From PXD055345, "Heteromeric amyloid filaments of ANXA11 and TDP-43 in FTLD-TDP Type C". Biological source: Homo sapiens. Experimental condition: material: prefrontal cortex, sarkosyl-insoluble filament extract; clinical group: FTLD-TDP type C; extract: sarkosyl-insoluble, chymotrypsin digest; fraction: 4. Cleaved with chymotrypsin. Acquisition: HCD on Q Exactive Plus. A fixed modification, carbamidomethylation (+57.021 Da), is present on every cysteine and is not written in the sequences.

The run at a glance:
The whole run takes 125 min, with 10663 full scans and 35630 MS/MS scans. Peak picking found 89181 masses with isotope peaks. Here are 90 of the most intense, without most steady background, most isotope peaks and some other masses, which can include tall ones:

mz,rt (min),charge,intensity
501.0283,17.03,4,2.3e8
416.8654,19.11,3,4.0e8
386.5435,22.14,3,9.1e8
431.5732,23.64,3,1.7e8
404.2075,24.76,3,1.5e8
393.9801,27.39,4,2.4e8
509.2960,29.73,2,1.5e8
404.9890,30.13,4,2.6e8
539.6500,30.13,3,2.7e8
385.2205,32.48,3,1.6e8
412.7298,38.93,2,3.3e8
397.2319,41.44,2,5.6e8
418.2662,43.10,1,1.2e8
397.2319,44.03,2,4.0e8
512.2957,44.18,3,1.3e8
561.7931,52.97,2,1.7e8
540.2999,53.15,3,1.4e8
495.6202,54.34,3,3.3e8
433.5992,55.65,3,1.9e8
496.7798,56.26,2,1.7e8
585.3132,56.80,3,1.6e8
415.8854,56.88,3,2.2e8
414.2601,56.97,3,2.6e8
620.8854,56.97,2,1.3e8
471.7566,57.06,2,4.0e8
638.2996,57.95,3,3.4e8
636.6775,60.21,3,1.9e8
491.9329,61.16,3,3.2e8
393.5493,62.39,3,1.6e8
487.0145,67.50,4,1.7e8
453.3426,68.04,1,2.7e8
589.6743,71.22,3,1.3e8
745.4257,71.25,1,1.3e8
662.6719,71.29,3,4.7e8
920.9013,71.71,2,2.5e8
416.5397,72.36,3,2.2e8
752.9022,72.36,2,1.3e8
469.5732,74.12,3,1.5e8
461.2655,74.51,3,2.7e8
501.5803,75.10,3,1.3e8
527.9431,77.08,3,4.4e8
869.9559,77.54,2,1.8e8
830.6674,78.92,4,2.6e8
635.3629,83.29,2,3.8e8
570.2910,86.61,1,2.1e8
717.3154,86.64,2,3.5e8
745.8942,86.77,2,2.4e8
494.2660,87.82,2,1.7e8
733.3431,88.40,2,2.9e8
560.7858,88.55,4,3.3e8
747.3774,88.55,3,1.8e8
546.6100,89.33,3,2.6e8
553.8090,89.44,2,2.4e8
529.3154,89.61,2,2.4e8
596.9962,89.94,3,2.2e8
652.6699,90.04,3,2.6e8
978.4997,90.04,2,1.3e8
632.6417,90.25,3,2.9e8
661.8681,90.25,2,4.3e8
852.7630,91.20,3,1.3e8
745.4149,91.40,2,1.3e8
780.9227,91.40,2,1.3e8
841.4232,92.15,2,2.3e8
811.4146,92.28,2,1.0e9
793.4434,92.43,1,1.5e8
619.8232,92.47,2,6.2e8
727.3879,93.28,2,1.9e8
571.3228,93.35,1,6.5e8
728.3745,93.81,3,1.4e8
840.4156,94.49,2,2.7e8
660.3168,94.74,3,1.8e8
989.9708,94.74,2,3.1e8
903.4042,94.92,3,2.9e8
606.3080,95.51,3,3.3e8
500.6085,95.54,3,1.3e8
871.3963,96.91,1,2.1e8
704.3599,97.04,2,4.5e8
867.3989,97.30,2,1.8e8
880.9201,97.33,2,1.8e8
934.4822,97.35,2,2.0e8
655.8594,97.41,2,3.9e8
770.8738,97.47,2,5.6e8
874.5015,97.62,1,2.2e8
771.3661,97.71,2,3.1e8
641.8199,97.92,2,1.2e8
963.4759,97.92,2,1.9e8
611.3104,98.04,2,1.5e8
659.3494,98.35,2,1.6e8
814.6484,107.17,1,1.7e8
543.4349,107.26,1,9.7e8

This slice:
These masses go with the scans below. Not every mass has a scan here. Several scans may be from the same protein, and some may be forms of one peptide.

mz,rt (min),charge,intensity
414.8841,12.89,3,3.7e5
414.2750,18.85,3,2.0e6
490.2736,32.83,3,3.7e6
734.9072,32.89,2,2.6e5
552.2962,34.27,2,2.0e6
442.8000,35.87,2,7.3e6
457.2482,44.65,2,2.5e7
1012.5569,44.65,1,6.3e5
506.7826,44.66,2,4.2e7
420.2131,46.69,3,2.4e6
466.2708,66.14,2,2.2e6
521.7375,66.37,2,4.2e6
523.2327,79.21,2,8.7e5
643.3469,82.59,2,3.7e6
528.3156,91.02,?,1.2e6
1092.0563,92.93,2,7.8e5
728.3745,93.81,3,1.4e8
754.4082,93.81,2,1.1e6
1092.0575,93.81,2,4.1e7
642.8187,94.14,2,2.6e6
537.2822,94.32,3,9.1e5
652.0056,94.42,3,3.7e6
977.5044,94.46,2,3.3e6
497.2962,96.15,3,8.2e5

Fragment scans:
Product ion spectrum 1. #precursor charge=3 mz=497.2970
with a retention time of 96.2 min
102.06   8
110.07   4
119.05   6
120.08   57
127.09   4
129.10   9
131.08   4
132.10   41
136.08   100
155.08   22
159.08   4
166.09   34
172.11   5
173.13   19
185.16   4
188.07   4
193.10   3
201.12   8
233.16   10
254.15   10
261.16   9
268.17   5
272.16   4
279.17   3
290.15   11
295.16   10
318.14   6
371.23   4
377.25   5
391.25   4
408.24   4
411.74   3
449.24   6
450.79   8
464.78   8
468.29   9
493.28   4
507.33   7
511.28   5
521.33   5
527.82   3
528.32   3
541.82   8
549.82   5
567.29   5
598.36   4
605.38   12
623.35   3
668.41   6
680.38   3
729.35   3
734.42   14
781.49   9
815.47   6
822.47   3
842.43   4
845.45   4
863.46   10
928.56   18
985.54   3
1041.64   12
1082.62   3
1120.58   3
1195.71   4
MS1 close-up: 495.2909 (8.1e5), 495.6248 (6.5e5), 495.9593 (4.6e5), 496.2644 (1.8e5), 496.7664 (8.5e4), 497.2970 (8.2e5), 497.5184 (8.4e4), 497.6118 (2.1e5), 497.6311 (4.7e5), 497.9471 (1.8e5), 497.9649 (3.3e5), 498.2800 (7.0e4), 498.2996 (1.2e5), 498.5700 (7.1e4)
Peak annotations: 132.10 is y1; 295.16 is y2; 449.24 is y4; 822.47 is y7; 668.41 is b7; 781.49 is b8; 391.25 is b8(2+); 928.56 is b9; 464.78 is b9(2+); 1041.64 is b10; 521.33 is b10(2+); 1195.71 is b12; 598.36 is b12(2+); 127.09 is int. PG-28; 155.08 is int. PG; 233.16 is int. IF-28; 261.16 is int. IF; 268.17 is int. PGI; 318.14 is int. PGY; 528.32 is int. PGIIF; 120.08 is imm(F); 136.08 is imm(Y)
Best hit: KGKSPGIIFIPGYL (90%)
Source protein: Palmitoyl-protein thioesterase ABHD10, mitochondrial (ABHD10, Q9NUJ1)

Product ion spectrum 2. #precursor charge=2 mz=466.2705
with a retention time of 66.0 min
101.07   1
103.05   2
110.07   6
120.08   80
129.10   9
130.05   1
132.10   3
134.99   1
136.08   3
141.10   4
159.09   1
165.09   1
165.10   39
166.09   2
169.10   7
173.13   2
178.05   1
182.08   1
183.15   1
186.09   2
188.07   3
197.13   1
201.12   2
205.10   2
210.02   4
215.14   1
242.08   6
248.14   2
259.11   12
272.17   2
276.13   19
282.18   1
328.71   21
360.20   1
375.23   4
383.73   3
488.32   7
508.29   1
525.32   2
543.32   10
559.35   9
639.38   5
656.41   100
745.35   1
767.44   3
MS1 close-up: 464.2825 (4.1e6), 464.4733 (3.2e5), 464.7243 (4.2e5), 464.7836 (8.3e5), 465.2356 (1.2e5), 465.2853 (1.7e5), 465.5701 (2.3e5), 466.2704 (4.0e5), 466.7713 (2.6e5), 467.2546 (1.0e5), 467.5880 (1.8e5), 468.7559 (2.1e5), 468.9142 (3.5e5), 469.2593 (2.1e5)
Peak annotations: 132.10 is y1; 375.23 is y3; 488.32 is y4; 559.35 is y5; 656.41 is y6; 328.71 is y6(2+); 276.13 is b2; 639.38 is y6-17; 767.44 is y7-17; 383.73 is y7-18(2+); 259.11 is b2-17; 248.14 is a2; 141.10 is int. PA-28; 169.10 is int. PA; 173.13 is int. IS-28; 201.12 is int. IS; 282.18 is int. PAI; 525.32 is int. PAISR; 101.07 is imm(Q); 120.08 is imm(F)
Best hit: FQPAISRL (95%)
Source protein: Proline dehydrogenase 1, mitochondrial (PRODH, O43272)

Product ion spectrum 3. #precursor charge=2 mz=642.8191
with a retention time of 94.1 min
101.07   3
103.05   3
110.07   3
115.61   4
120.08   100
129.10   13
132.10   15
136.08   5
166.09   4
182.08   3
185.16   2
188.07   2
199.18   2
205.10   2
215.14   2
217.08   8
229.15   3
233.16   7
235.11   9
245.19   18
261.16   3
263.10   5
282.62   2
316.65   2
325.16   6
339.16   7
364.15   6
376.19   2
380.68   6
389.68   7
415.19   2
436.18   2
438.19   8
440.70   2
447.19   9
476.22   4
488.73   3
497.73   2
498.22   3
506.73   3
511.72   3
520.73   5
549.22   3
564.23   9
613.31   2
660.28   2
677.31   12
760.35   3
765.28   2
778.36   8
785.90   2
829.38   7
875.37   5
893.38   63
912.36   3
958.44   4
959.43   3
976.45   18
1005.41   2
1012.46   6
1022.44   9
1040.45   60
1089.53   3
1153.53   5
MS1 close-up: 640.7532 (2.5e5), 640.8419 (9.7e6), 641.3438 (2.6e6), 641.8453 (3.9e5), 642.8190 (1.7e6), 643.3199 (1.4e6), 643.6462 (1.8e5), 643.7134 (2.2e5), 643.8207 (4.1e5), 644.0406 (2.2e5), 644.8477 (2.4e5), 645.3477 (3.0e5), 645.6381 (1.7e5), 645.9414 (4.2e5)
Peak annotations: 132.10 is y1; 245.19 is y2; 564.23 is b4; 677.31 is b5; 339.16 is b5(2+); 778.36 is b6; 389.68 is b6(2+); 893.38 is b7; 447.19 is b7(2+); 1040.45 is b8; 520.73 is b8(2+); 1153.53 is b9; 613.31 is b5-64; 660.28 is b5-17; 760.35 is b6-18; 380.68 is b6-18(2+); 829.38 is b7-64; 875.37 is b7-18; 438.19 is b7-18(2+); 976.45 is b8-64; 1022.44 is b8-18; 511.72 is b8-18(2+); 1089.53 is b9-64; 1012.46 is a8; 215.14 is int. LT; 217.08 is int. TD; 233.16 is int. FI-28; 235.11 is int. DF-28; 261.16 is int. FI; 263.10 is int. DF; 364.15 is int. TDF; 376.19 is int. DFI; 549.22 is int. CM[Oxidation]QL; 101.07 is imm(Q); 120.08 is imm(F)
Best hit: KCM[Oxidation]QLTDFIL (99%)
Source protein: Large ribosomal subunit protein eL14 (RPL14, P50914)

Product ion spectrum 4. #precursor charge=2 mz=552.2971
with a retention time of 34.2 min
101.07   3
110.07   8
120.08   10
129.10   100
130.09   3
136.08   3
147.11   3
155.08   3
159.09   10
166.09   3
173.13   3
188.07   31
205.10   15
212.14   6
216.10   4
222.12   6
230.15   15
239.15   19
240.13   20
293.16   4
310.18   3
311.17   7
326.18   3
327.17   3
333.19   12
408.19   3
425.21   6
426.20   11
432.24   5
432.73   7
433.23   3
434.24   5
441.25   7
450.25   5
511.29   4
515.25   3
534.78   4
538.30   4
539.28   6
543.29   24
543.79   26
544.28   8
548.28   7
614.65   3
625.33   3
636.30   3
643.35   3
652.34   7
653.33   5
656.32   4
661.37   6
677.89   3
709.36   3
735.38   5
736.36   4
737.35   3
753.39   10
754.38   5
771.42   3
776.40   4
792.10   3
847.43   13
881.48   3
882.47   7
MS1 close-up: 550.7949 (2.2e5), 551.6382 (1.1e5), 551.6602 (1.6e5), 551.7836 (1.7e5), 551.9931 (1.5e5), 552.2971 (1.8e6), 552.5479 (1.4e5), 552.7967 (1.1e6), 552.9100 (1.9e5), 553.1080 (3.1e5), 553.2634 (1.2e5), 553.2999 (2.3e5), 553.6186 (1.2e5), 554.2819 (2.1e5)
Peak annotations: 205.10 is y1; 333.19 is y2; 434.24 is y3; 548.28 is y4; 661.37 is y5; 776.40 is y6; 847.43 is y7; 450.25 is b8(2+); 239.15 is b2-18; 240.13 is b2-17; 311.17 is b3-17; 425.21 is b4-18; 426.20 is b4-17; 538.30 is b5-18; 539.28 is b5-17; 652.34 is b6-18; 653.33 is b6-17; 327.17 is b6-17(2+); 753.39 is b7-18; 754.38 is b7-17; 881.48 is b8-18; 882.47 is b8-17; 441.25 is b8-18(2+); 101.07 is a1; 543.29 is precursor-18(2+); 543.79 is precursor-17(2+); 212.14 is int. TK-18; 216.10 is int. NT; 230.15 is int. TK; 159.09 is imm(W)
Best hit: QKADINTKW (99%)
Source protein: Large ribosomal subunit protein eL14 (RPL14, P50914)

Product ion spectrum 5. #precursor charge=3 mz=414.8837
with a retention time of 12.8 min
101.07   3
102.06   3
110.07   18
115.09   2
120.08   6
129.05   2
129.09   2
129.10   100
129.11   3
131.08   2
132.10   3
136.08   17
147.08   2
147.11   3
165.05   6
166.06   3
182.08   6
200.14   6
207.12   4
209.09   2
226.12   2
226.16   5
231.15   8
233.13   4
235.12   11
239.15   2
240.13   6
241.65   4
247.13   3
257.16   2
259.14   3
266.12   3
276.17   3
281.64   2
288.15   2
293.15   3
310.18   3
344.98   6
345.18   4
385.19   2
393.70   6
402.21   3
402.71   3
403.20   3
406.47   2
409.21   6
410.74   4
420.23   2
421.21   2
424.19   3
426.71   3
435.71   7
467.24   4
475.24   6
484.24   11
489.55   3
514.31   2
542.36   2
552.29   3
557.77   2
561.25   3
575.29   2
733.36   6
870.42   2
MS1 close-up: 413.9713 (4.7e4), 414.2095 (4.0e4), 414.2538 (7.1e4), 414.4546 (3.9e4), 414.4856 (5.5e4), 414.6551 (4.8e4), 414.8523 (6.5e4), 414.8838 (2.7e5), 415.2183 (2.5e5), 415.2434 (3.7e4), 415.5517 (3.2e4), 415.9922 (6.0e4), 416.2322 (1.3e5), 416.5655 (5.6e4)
Peak annotations: 182.08 is y1; 310.18 is y2; 575.29 is y4; 288.15 is y4(2+); 733.36 is y6; 870.42 is y7; 435.71 is y7(2+); 484.24 is y8(2+); 557.77 is y9(2+); 276.17 is b2; 403.20 is b7(2+); 467.24 is b8(2+); 293.15 is y2-17; 147.08 is y2-17(2+); 420.23 is y3-18; 421.21 is y3-17; 426.71 is y7-18(2+); 475.24 is y8-18(2+); 259.14 is b2-17; 247.13 is b4-17(2+); 409.21 is precursor-17(3+); 424.19 is int. SAHQ; 101.07 is imm(Q); 110.07 is imm(H); 120.08 is imm(F); 136.08 is imm(Y)
Best hit: KFPHSAHQKY (99%)
Source protein: Large ribosomal subunit protein eL14 (RPL14, P50914)

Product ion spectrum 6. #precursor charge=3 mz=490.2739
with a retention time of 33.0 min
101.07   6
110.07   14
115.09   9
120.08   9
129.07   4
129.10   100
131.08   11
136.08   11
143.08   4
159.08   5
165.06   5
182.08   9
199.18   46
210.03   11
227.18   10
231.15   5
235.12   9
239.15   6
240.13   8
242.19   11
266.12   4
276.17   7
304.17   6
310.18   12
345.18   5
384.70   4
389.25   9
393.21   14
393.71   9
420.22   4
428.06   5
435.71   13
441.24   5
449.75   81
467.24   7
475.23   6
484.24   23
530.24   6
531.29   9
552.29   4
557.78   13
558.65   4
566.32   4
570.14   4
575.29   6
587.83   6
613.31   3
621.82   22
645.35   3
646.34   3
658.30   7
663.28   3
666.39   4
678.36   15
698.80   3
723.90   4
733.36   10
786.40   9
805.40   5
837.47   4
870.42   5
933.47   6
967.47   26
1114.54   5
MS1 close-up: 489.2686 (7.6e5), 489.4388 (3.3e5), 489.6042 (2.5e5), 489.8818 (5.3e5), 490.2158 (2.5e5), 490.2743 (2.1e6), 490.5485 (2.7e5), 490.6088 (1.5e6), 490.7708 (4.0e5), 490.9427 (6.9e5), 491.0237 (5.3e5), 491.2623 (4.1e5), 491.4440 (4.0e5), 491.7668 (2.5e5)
Relative to scan 5, the neutral mass is about 226.17 Da heavier. Shared peaks include scan 5's y1, y2, y4, y6, y7, y7(2+), y8(2+) and y9(2+).
Peak annotations: 182.08 is y1; 310.18 is y2; 575.29 is y4; 733.36 is y6; 870.42 is y7; 435.71 is y7(2+); 967.47 is y8; 484.24 is y8(2+); 1114.54 is y9; 557.78 is y9(2+); 621.82 is y10(2+); 678.36 is y11(2+); 227.18 is b2; 420.22 is y3-18; 475.23 is y8-18(2+); 613.31 is y10-17(2+); 199.18 is a2; 389.25 is int. LKF; 530.24 is int. PHSAH; 658.30 is int. PHSAHQ; 101.07 is imm(Q); 110.07 is imm(H); 120.08 is imm(F); 136.08 is imm(Y)
Best hit: ILKFPHSAHQKY (99%)
Source protein: Large ribosomal subunit protein eL14 (RPL14, P50914)

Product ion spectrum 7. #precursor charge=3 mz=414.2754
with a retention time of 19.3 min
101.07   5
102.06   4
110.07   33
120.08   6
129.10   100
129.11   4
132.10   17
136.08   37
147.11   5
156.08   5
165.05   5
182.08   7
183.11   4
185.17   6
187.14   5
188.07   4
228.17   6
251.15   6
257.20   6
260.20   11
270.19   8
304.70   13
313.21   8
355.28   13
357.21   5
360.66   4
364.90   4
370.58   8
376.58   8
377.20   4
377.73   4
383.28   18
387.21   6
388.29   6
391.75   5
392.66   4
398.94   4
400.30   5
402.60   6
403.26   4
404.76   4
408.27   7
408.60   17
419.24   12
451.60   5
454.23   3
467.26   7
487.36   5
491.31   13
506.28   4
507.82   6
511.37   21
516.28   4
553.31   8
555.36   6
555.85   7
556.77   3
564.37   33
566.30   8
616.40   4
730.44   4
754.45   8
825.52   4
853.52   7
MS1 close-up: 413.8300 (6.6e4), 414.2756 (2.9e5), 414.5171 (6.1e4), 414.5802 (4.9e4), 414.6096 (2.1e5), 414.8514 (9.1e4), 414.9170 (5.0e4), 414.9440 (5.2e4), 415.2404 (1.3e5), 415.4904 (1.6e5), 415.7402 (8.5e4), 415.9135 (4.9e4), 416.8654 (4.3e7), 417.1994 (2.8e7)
Peak annotations: 132.10 is y1; 260.20 is y2; 388.29 is y3; 487.36 is y4; 616.40 is y5; 730.44 is y6; 270.19 is b2; 383.28 is b3; 511.37 is b4; 313.21 is b5(2+); 754.45 is b6; 377.73 is b6(2+); 853.52 is b7; 491.31 is b8(2+); 555.36 is b9(2+); 357.21 is y6-17(2+); 304.70 is b5-17(2+); 129.11 is a1; 355.28 is a3; 408.27 is precursor-18(3+); 408.60 is precursor-17(3+); 102.06 is imm(E); 555.85 is b9(2+) 13C
Best hit: RIIKNEVKKL (99%)
Source protein: Large ribosomal subunit protein eL14 (RPL14, P50914)

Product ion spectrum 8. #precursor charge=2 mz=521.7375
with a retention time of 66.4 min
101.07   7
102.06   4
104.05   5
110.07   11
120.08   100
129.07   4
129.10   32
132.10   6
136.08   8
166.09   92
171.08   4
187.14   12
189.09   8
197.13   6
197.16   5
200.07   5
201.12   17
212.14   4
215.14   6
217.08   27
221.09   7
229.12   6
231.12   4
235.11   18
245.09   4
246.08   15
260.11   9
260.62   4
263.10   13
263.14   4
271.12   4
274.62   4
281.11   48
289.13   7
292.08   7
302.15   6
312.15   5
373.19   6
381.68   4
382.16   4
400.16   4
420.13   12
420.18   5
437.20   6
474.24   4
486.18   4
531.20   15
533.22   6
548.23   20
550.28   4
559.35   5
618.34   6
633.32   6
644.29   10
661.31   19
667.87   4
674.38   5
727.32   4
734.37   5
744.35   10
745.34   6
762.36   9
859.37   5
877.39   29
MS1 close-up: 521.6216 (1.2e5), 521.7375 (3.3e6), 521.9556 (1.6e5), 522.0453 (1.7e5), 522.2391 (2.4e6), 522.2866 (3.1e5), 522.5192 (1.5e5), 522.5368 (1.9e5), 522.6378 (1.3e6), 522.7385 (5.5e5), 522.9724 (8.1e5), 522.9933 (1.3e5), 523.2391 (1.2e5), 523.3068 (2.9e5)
Peak annotations: 166.09 is y1; 281.11 is y2; 382.16 is y3; 289.13 is b2; 548.23 is b4; 274.62 is b4(2+); 661.31 is b5; 762.36 is b6; 381.68 is b6(2+); 877.39 is b7; 263.10 is y2-18; 271.12 is b2-18; 531.20 is b4-17; 644.29 is b5-17; 744.35 is b6-18; 745.34 is b6-17; 859.37 is b7-18; 633.32 is a5; 734.37 is a6; 187.14 is int. LT-28; 189.09 is int. TD-28; 197.13 is int. LT-18; 215.14 is int. LT; 217.08 is int. TD; 260.11 is int. MQ; 292.08 is int. CM; 373.19 is int. MQL; 474.24 is int. MQLT; 533.22 is int. CMQL; 101.07 is imm(Q); 104.05 is imm(M); 120.08 is imm(F)
Best hit: KCMQLTDF (99%)
Source protein: Large ribosomal subunit protein eL14 (RPL14, P50914)

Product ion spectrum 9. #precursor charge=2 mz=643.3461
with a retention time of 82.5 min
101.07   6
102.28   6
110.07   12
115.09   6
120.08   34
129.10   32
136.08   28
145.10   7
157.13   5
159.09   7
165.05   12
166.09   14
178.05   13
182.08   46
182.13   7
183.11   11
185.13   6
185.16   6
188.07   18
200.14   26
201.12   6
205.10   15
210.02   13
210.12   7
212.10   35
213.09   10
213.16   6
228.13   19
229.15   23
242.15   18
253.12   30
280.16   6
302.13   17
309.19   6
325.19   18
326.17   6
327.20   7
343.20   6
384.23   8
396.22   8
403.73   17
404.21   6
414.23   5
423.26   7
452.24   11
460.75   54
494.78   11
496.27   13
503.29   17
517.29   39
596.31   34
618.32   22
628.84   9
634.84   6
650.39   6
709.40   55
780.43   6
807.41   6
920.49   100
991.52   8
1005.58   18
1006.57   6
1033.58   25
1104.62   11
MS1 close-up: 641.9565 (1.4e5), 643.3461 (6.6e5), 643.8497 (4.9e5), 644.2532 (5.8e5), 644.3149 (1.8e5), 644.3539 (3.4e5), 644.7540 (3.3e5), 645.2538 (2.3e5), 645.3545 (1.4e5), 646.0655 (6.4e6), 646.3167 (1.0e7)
Peak annotations: 182.08 is y1; 253.12 is y2; 228.13 is b2; 384.23 is b3; 596.31 is b5; 709.40 is b6; 403.73 is b7(2+); 920.49 is b8; 460.75 is b8(2+); 1033.58 is b9; 517.29 is b9(2+); 1104.62 is b10; 210.12 is b2-18; 452.24 is b8-17(2+); 200.14 is a2; 1005.58 is a9; 157.13 is int. LA-28; 185.13 is int. LA; 212.10 is int. PN; 213.09 is int. PD; 325.19 is int. LPN; 326.17 is int. PDL; 396.22 is int. PNLA; 136.08 is imm(Y)
Best hit: LNRPDLPNLAY (99%)
Source protein: Palmitoyl-protein thioesterase ABHD10, mitochondrial (ABHD10, Q9NUJ1)

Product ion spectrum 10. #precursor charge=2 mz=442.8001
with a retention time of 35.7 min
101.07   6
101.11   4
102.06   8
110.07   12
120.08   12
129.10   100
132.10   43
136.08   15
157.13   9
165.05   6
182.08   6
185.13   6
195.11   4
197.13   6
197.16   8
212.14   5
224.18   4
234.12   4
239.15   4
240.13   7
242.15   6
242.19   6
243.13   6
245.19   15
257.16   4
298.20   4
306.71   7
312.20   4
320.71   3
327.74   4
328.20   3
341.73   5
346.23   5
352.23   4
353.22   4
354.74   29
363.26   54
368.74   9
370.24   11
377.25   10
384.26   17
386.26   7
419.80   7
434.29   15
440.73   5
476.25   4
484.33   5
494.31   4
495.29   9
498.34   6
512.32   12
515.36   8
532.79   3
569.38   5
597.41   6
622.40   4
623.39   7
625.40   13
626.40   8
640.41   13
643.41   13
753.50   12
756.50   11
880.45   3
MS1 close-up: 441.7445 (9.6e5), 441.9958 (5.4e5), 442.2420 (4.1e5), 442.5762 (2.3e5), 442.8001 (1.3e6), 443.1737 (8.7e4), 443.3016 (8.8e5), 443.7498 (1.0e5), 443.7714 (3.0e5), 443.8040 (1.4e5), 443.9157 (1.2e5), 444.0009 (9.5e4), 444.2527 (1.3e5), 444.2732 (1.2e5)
Peak annotations: 132.10 is y1; 245.19 is y2; 515.36 is y5; 643.41 is y6; 756.50 is y7; 242.19 is b2; 370.24 is b3; 498.34 is b4; 569.38 is b5; 640.41 is b6; 320.71 is b6(2+); 753.50 is b7; 377.25 is b7(2+); 224.18 is b2-18; 352.23 is b3-18; 353.22 is b3-17; 622.40 is b6-18; 623.39 is b6-17; 312.20 is b6-17(2+); 368.74 is b7-17(2+); 101.11 is a1; 434.29 is precursor-17(2+); 328.20 is int. QKA; 384.26 is int. KAAL; 101.07 is imm(Q)
Best hit: KLQKAALL (99%)
Source protein: Large ribosomal subunit protein eL14 (RPL14, P50914)

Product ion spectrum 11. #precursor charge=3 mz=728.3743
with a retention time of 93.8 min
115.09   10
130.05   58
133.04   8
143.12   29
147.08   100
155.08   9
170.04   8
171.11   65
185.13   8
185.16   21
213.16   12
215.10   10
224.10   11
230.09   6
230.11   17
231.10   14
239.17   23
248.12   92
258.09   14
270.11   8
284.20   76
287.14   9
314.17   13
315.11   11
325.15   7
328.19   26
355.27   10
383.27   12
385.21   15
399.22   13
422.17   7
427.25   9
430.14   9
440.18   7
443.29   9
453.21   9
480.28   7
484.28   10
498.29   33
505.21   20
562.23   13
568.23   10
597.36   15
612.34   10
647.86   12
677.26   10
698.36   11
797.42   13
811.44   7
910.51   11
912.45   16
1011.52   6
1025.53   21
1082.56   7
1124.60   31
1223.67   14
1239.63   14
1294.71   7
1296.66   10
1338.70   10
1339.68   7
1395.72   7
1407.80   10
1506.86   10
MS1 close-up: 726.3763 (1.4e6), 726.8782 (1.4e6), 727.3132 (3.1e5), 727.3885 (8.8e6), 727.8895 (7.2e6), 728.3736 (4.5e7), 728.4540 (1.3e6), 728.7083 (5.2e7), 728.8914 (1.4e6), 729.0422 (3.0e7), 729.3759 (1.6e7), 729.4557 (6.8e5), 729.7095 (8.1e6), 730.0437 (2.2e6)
Peak annotations: 147.08 is y1; 248.12 is y2; 505.21 is y4; 562.23 is y5; 677.26 is y6; 171.11 is b2; 284.20 is b3; 383.27 is b4; 498.29 is b5; 597.36 is b6; 1223.67 is b11; 612.34 is b11(2+); 1294.71 is b12; 647.86 is b12(2+); 1407.80 is b13; 1506.86 is b14; 811.44 is b15(2+); 130.05 is y1-17; 230.11 is y2-18; 231.10 is y2-17; 480.28 is b5-18; 143.12 is a2; 355.27 is a4; 155.08 is int. GP; 185.13 is int. AI; 185.16 is int. IV-28; 213.16 is int. IV; 215.10 is int. VD; 230.09 is int. PC-28; 258.09 is int. PC; 270.11 is int. DGP; 314.17 is int. VDV; 315.11 is int. GPC; 328.19 is int. IVD; 385.21 is int. LVDG; 427.25 is int. IVDV; 430.14 is int. DGPC; 133.04 is imm(C(cam))
Best hit: VAIVDVIDQNRALVDGPCTQ (99%)
Source protein: Large ribosomal subunit protein eL14 (RPL14, P50914)

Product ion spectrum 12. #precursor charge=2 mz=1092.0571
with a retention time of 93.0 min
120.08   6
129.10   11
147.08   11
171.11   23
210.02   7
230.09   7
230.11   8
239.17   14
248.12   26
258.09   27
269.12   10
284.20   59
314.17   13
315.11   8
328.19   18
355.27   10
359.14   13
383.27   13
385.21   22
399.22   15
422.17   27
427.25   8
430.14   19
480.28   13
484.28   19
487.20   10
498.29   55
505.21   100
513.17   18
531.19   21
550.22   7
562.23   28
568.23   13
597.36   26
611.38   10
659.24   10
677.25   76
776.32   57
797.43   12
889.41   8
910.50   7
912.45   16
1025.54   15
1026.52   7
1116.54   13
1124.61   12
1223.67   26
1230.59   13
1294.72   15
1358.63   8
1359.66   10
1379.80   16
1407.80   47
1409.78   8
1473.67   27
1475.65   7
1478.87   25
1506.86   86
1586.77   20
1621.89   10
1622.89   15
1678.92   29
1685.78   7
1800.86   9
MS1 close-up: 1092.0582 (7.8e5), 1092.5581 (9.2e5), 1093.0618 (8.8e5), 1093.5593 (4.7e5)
Same neutral mass as scan 11, at another charge. Recurring here: scan 11's b12, b13, b14, y1, y2, y4, y5 and y6.
Peak annotations: 147.08 is y1; 248.12 is y2; 505.21 is y4; 562.23 is y5; 677.25 is y6; 776.32 is y7; 889.41 is y8; 1116.54 is y10; 1230.59 is y11; 1473.67 is y13; 1586.77 is y14; 1800.86 is y16; 171.11 is b2; 284.20 is b3; 383.27 is b4; 498.29 is b5; 597.36 is b6; 1223.67 is b11; 1294.72 is b12; 1407.80 is b13; 1506.86 is b14; 1621.89 is b15; 1678.92 is b16; 230.11 is y2-18; 487.20 is y4-18; 659.24 is y6-18; 480.28 is b5-18; 355.27 is a4; 1379.80 is a13; 1478.87 is a14; 230.09 is int. PC-28; 258.09 is int. PC; 314.17 is int. VDV; 315.11 is int. GPC; 328.19 is int. IVD; 359.14 is int. PCT; 385.21 is int. LVDG; 399.22 is int. AIVD; 427.25 is int. IVDV; 430.14 is int. DGPC; 1622.89 is b15 13C
Best hit: VAIVDVIDQNRALVDGPCTQ (99%)
Source protein: Large ribosomal subunit protein eL14 (RPL14, P50914)

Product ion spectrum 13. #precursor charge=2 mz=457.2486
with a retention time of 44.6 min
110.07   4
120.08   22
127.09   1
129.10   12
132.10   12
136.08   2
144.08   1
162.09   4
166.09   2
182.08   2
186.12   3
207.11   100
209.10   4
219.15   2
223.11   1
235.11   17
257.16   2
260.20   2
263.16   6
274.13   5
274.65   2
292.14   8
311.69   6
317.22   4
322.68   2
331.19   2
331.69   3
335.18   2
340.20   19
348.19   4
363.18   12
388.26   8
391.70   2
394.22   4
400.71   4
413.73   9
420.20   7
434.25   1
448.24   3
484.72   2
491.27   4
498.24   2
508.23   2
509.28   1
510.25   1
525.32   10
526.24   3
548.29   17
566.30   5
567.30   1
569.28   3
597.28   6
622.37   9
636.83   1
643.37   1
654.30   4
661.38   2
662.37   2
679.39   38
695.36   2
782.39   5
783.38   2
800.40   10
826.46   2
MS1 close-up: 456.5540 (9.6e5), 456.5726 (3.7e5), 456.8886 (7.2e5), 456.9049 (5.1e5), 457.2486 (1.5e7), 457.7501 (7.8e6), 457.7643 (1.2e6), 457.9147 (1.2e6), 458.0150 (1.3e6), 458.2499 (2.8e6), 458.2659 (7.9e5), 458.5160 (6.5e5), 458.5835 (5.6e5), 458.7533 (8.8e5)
Peak annotations: 132.10 is y1; 260.20 is y2; 317.22 is y3; 388.26 is y4; 525.32 is y5; 263.16 is y5(2+); 622.37 is y6; 311.69 is y6(2+); 679.39 is y7; 340.20 is y7(2+); 826.46 is y8; 413.73 is y8(2+); 235.11 is b2; 526.24 is b5; 597.28 is b6; 654.30 is b7; 782.39 is b8; 391.70 is b8(2+); 331.69 is y7-17(2+); 508.23 is b5-18; 207.11 is a2; 498.24 is a5; 569.28 is a6; 448.24 is precursor-18(2+); 186.12 is int. GK; 209.10 is int. HA; 257.16 is int. AGK; 363.18 is int. GPHA; 394.22 is int. HAGK; 491.27 is int. PHAGK; 110.07 is imm(H); 120.08 is imm(F)
Best hit: SFGPHAGKL (99%)
Source protein: Large ribosomal subunit protein eL14 (RPL14, P50914)

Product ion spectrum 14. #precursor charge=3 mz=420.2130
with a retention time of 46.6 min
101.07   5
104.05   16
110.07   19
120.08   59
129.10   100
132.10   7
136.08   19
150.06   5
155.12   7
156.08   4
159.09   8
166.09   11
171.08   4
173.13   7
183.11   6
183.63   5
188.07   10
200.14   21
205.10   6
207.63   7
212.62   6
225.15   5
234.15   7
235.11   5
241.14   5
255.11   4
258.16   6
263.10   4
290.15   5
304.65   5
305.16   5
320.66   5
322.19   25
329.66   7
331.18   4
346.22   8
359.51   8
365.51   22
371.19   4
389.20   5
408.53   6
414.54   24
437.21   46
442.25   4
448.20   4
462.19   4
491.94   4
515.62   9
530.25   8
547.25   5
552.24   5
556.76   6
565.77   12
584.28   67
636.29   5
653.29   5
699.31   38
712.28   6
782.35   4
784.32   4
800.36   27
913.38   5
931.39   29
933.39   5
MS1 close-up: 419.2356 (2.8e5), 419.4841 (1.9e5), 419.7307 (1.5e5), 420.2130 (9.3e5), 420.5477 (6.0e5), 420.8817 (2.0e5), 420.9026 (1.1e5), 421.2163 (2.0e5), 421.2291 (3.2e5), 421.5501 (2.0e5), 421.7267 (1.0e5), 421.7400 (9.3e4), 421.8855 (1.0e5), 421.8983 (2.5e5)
Peak annotations: 166.09 is y1; 322.19 is y2; 437.21 is y3; 584.28 is y4; 699.31 is y5; 800.36 is y6; 931.39 is y7; 530.25 is y8(2+); 565.77 is y9(2+); 200.14 is b2; 305.16 is y2-17; 782.35 is y6-18; 913.38 is y7-18; 556.76 is y9-18(2+); 183.11 is b2-17; 442.25 is b4-17; 329.66 is b6-17(2+); 414.54 is precursor-17(3+); 331.18 is int. AKM; 104.05 is imm(M); 120.08 is imm(F)
Best hit: KAKMTDFDRF (99%)
Source protein: Large ribosomal subunit protein eL14 (RPL14, P50914)

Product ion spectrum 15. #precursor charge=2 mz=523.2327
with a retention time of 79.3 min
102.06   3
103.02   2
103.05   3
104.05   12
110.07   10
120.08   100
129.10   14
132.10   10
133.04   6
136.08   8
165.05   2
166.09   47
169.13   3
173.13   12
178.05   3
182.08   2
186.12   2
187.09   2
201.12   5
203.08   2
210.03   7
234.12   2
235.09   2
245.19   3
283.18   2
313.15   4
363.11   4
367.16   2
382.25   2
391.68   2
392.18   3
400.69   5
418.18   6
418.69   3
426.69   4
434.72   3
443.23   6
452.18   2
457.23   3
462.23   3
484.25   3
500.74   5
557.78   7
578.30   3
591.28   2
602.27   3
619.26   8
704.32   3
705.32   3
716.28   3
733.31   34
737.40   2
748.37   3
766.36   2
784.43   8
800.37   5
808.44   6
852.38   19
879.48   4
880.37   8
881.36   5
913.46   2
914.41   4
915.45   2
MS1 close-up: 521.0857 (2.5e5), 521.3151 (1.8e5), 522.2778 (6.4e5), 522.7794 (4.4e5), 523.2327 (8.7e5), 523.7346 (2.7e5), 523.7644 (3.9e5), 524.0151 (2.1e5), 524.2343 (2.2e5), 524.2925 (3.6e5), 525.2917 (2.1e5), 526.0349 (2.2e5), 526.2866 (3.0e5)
Peak annotations: 166.09 is y1; 313.15 is y2; 914.41 is y8; 203.08 is b2; 363.11 is b3; 733.31 is b7; 367.16 is b7(2+); 880.37 is b8; 716.28 is b7-17; 705.32 is a7; 852.38 is a8; 186.12 is int. KG; 104.05 is imm(M); 120.08 is imm(F); 133.04 is imm(C(cam))
Best hit: MACANKGFF (50%); MMRAENFF (15%)
Source protein: Voltage-dependent calcium channel subunit alpha-2/delta-3 (CACNA2D3, Q8IZS8), if the peptide is right

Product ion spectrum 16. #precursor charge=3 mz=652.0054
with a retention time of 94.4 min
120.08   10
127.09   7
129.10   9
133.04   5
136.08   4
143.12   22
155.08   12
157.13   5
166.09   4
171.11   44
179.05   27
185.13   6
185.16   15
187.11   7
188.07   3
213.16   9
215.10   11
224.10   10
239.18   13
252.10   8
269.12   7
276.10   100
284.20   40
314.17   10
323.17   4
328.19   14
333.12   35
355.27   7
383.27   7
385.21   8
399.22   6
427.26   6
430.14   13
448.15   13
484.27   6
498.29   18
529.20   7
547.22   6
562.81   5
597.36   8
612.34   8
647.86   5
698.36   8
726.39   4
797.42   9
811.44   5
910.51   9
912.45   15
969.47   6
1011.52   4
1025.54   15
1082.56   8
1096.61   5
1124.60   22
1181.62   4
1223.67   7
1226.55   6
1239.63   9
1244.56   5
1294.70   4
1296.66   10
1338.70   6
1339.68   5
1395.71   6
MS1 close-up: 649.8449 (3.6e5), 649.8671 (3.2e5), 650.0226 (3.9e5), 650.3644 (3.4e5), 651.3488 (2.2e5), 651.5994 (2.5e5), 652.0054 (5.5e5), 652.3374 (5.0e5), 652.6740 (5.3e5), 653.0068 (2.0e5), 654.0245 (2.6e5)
Relative to scan 12, the neutral mass is about 229.11 Da lighter. The peaks in common include that scan's b2, b3, b4, b5, b6, b11 and b12. Moved by the same mass: scan 12's y4 to 276.10 (y2 here), y5 to 333.12 (y3 here), y6 to 448.15 (y4 here), y7 to 547.22 (y5 here), y13 to 1244.56 (y11 here).
Peak annotations: 179.05 is y1; 276.10 is y2; 333.12 is y3; 448.15 is y4; 547.22 is y5; 1244.56 is y11; 171.11 is b2; 284.20 is b3; 383.27 is b4; 498.29 is b5; 597.36 is b6; 1223.67 is b11; 612.34 is b11(2+); 1294.70 is b12; 647.86 is b12(2+); 430.14 is y4-18; 529.20 is y5-18; 1226.55 is y11-18; 143.12 is a2; 355.27 is a4; 127.09 is int. GP-28; 155.08 is int. GP; 157.13 is int. AI-28; 185.13 is int. AI; 185.16 is int. IV-28; 187.11 is int. VD-28; 213.16 is int. IV; 215.10 is int. VD; 314.17 is int. VDV; 328.19 is int. IVD; 385.21 is int. LVDG; 427.26 is int. IVDV; 133.04 is imm(C(cam))
Best hit: VAIVDVIDQNRALVDGPC (99%)
Source protein: Large ribosomal subunit protein eL14 (RPL14, P50914)

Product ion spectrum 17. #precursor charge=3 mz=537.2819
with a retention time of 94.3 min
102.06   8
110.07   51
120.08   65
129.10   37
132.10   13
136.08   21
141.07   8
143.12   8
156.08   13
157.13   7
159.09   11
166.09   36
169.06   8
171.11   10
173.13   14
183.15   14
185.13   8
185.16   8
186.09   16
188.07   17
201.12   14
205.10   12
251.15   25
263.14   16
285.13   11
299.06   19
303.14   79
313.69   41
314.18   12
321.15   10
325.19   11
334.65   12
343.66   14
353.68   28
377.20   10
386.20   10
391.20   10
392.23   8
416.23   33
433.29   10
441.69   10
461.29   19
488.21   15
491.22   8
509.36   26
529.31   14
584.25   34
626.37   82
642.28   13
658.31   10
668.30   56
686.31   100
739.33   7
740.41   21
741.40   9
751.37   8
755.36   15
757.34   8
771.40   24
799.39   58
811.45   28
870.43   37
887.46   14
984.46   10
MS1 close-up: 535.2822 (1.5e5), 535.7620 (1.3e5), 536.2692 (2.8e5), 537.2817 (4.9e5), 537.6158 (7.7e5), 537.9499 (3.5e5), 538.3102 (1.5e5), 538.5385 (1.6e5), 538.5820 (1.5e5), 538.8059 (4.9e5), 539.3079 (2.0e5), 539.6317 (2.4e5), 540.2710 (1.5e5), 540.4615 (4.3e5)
Peak annotations: 166.09 is y1; 303.14 is y2; 416.23 is y3; 529.31 is y4; 626.37 is y5; 313.69 is y5(2+); 740.41 is y6; 811.45 is y7; 488.21 is b4; 686.31 is b6; 343.66 is b6(2+); 799.39 is b7; 870.43 is b8; 984.46 is b9; 285.13 is y2-18; 668.30 is b6-18; 334.65 is b6-18(2+); 391.20 is b7-18(2+); 658.31 is a6; 771.40 is a7; 157.13 is int. IA-28; 185.13 is int. IA; 186.09 is int. AN; 251.15 is int. LH; 325.19 is int. NPI; 461.29 is int. PILH; 110.07 is imm(H); 120.08 is imm(F)
Best hit: DDRTPTIANPILHF (99%)
Source protein: General transcription and DNA repair factor IIH helicase subunit XPD (ERCC2, P18074)

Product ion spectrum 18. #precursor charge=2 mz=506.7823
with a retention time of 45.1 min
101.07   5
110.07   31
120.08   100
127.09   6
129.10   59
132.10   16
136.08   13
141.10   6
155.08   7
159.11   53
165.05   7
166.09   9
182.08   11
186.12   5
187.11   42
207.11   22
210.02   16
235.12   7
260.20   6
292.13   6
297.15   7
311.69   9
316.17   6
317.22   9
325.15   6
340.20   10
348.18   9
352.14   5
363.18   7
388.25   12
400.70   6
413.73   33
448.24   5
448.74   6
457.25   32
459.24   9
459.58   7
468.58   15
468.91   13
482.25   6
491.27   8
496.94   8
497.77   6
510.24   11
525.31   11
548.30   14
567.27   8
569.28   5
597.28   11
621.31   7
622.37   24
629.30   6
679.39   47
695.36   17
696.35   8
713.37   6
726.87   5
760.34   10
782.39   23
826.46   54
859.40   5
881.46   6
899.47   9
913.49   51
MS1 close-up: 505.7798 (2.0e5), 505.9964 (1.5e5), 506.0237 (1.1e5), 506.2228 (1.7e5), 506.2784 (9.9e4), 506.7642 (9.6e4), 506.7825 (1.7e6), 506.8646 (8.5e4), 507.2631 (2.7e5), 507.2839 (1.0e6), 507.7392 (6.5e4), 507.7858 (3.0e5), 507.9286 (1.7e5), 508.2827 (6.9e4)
Against scan 13, the neutral mass is about 99.07 Da heavier. The two peak together, so the shorter may have broken off the longer in the ion source. Recurring here: scan 13's y4, y5, y6, y6(2+), y7, y7(2+), y8 and y8(2+). Moved by the same mass: scan 13's b6 to 696.35 (b7 here), b8 to 881.46 (b9 here).
Peak annotations: 132.10 is y1; 260.20 is y2; 317.22 is y3; 388.25 is y4; 525.31 is y5; 622.37 is y6; 311.69 is y6(2+); 679.39 is y7; 340.20 is y7(2+); 826.46 is y8; 413.73 is y8(2+); 913.49 is y9; 457.25 is y9(2+); 187.11 is b2; 696.35 is b7; 881.46 is b9; 448.24 is y9-18(2+); 316.17 is b3-18; 159.11 is a2; 497.77 is precursor-18(2+); 127.09 is int. GP-28; 155.08 is int. GP; 186.12 is int. GK; 235.12 is int. PH; 363.18 is int. GPHA; 491.27 is int. PHAGK; 110.07 is imm(H); 120.08 is imm(F); 448.74 is y9-18(2+) 13C
Best hit: VSFGPHAGKL (99%)
Source protein: Large ribosomal subunit protein eL14 (RPL14, P50914)

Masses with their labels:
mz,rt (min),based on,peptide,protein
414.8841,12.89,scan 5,KFPHSAHQKY,RPL14
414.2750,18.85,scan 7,RIIKNEVKKL,RPL14
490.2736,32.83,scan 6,ILKFPHSAHQKY,RPL14
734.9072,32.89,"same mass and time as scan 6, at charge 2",ILKFPHSAHQKY,RPL14
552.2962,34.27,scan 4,QKADINTKW,RPL14
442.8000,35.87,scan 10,KLQKAALL,RPL14
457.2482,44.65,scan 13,SFGPHAGKL,RPL14
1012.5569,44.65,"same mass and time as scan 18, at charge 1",VSFGPHAGKL,RPL14
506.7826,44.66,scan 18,VSFGPHAGKL,RPL14
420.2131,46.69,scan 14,KAKMTDFDRF,RPL14
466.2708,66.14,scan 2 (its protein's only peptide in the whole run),FQPAISRL,PRODH (rests on one peptide)
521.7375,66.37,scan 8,KCMQLTDF,RPL14
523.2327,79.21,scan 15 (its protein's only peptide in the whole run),MACANKGFF (only a guess),"CACNA2D3, if the peptide is right (rests on one peptide)"
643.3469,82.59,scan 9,LNRPDLPNLAY,ABHD10
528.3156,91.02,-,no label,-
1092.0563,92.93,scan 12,VAIVDVIDQNRALVDGPCTQ,RPL14
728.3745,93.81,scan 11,VAIVDVIDQNRALVDGPCTQ,RPL14
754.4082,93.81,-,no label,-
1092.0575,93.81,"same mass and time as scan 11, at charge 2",VAIVDVIDQNRALVDGPCTQ,RPL14
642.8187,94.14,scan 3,KCM[Oxidation]QLTDFIL,RPL14
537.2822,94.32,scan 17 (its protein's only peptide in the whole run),DDRTPTIANPILHF,ERCC2 (rests on one peptide)
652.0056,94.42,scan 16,VAIVDVIDQNRALVDGPC,RPL14
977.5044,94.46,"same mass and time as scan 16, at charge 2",VAIVDVIDQNRALVDGPC,RPL14
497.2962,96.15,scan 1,KGKSPGIIFIPGYL,ABHD10

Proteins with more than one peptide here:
- Scans 1 and 9: 2 peptides of Palmitoyl-protein thioesterase ABHD10, mitochondrial (ABHD10, Q9NUJ1). These scans cover residues 58-68 and 72-85 of its 306 residues.
- Scans 3, 4, 5, 6, 7, 8, 10, 11, 12, 13, 14, 16 and 18: 12 peptides of Large ribosomal subunit protein eL14 (RPL14, P50914). These scans cover residues 15-44, 53-72, 78-86, 101-110 and 121-136 of its 215 residues.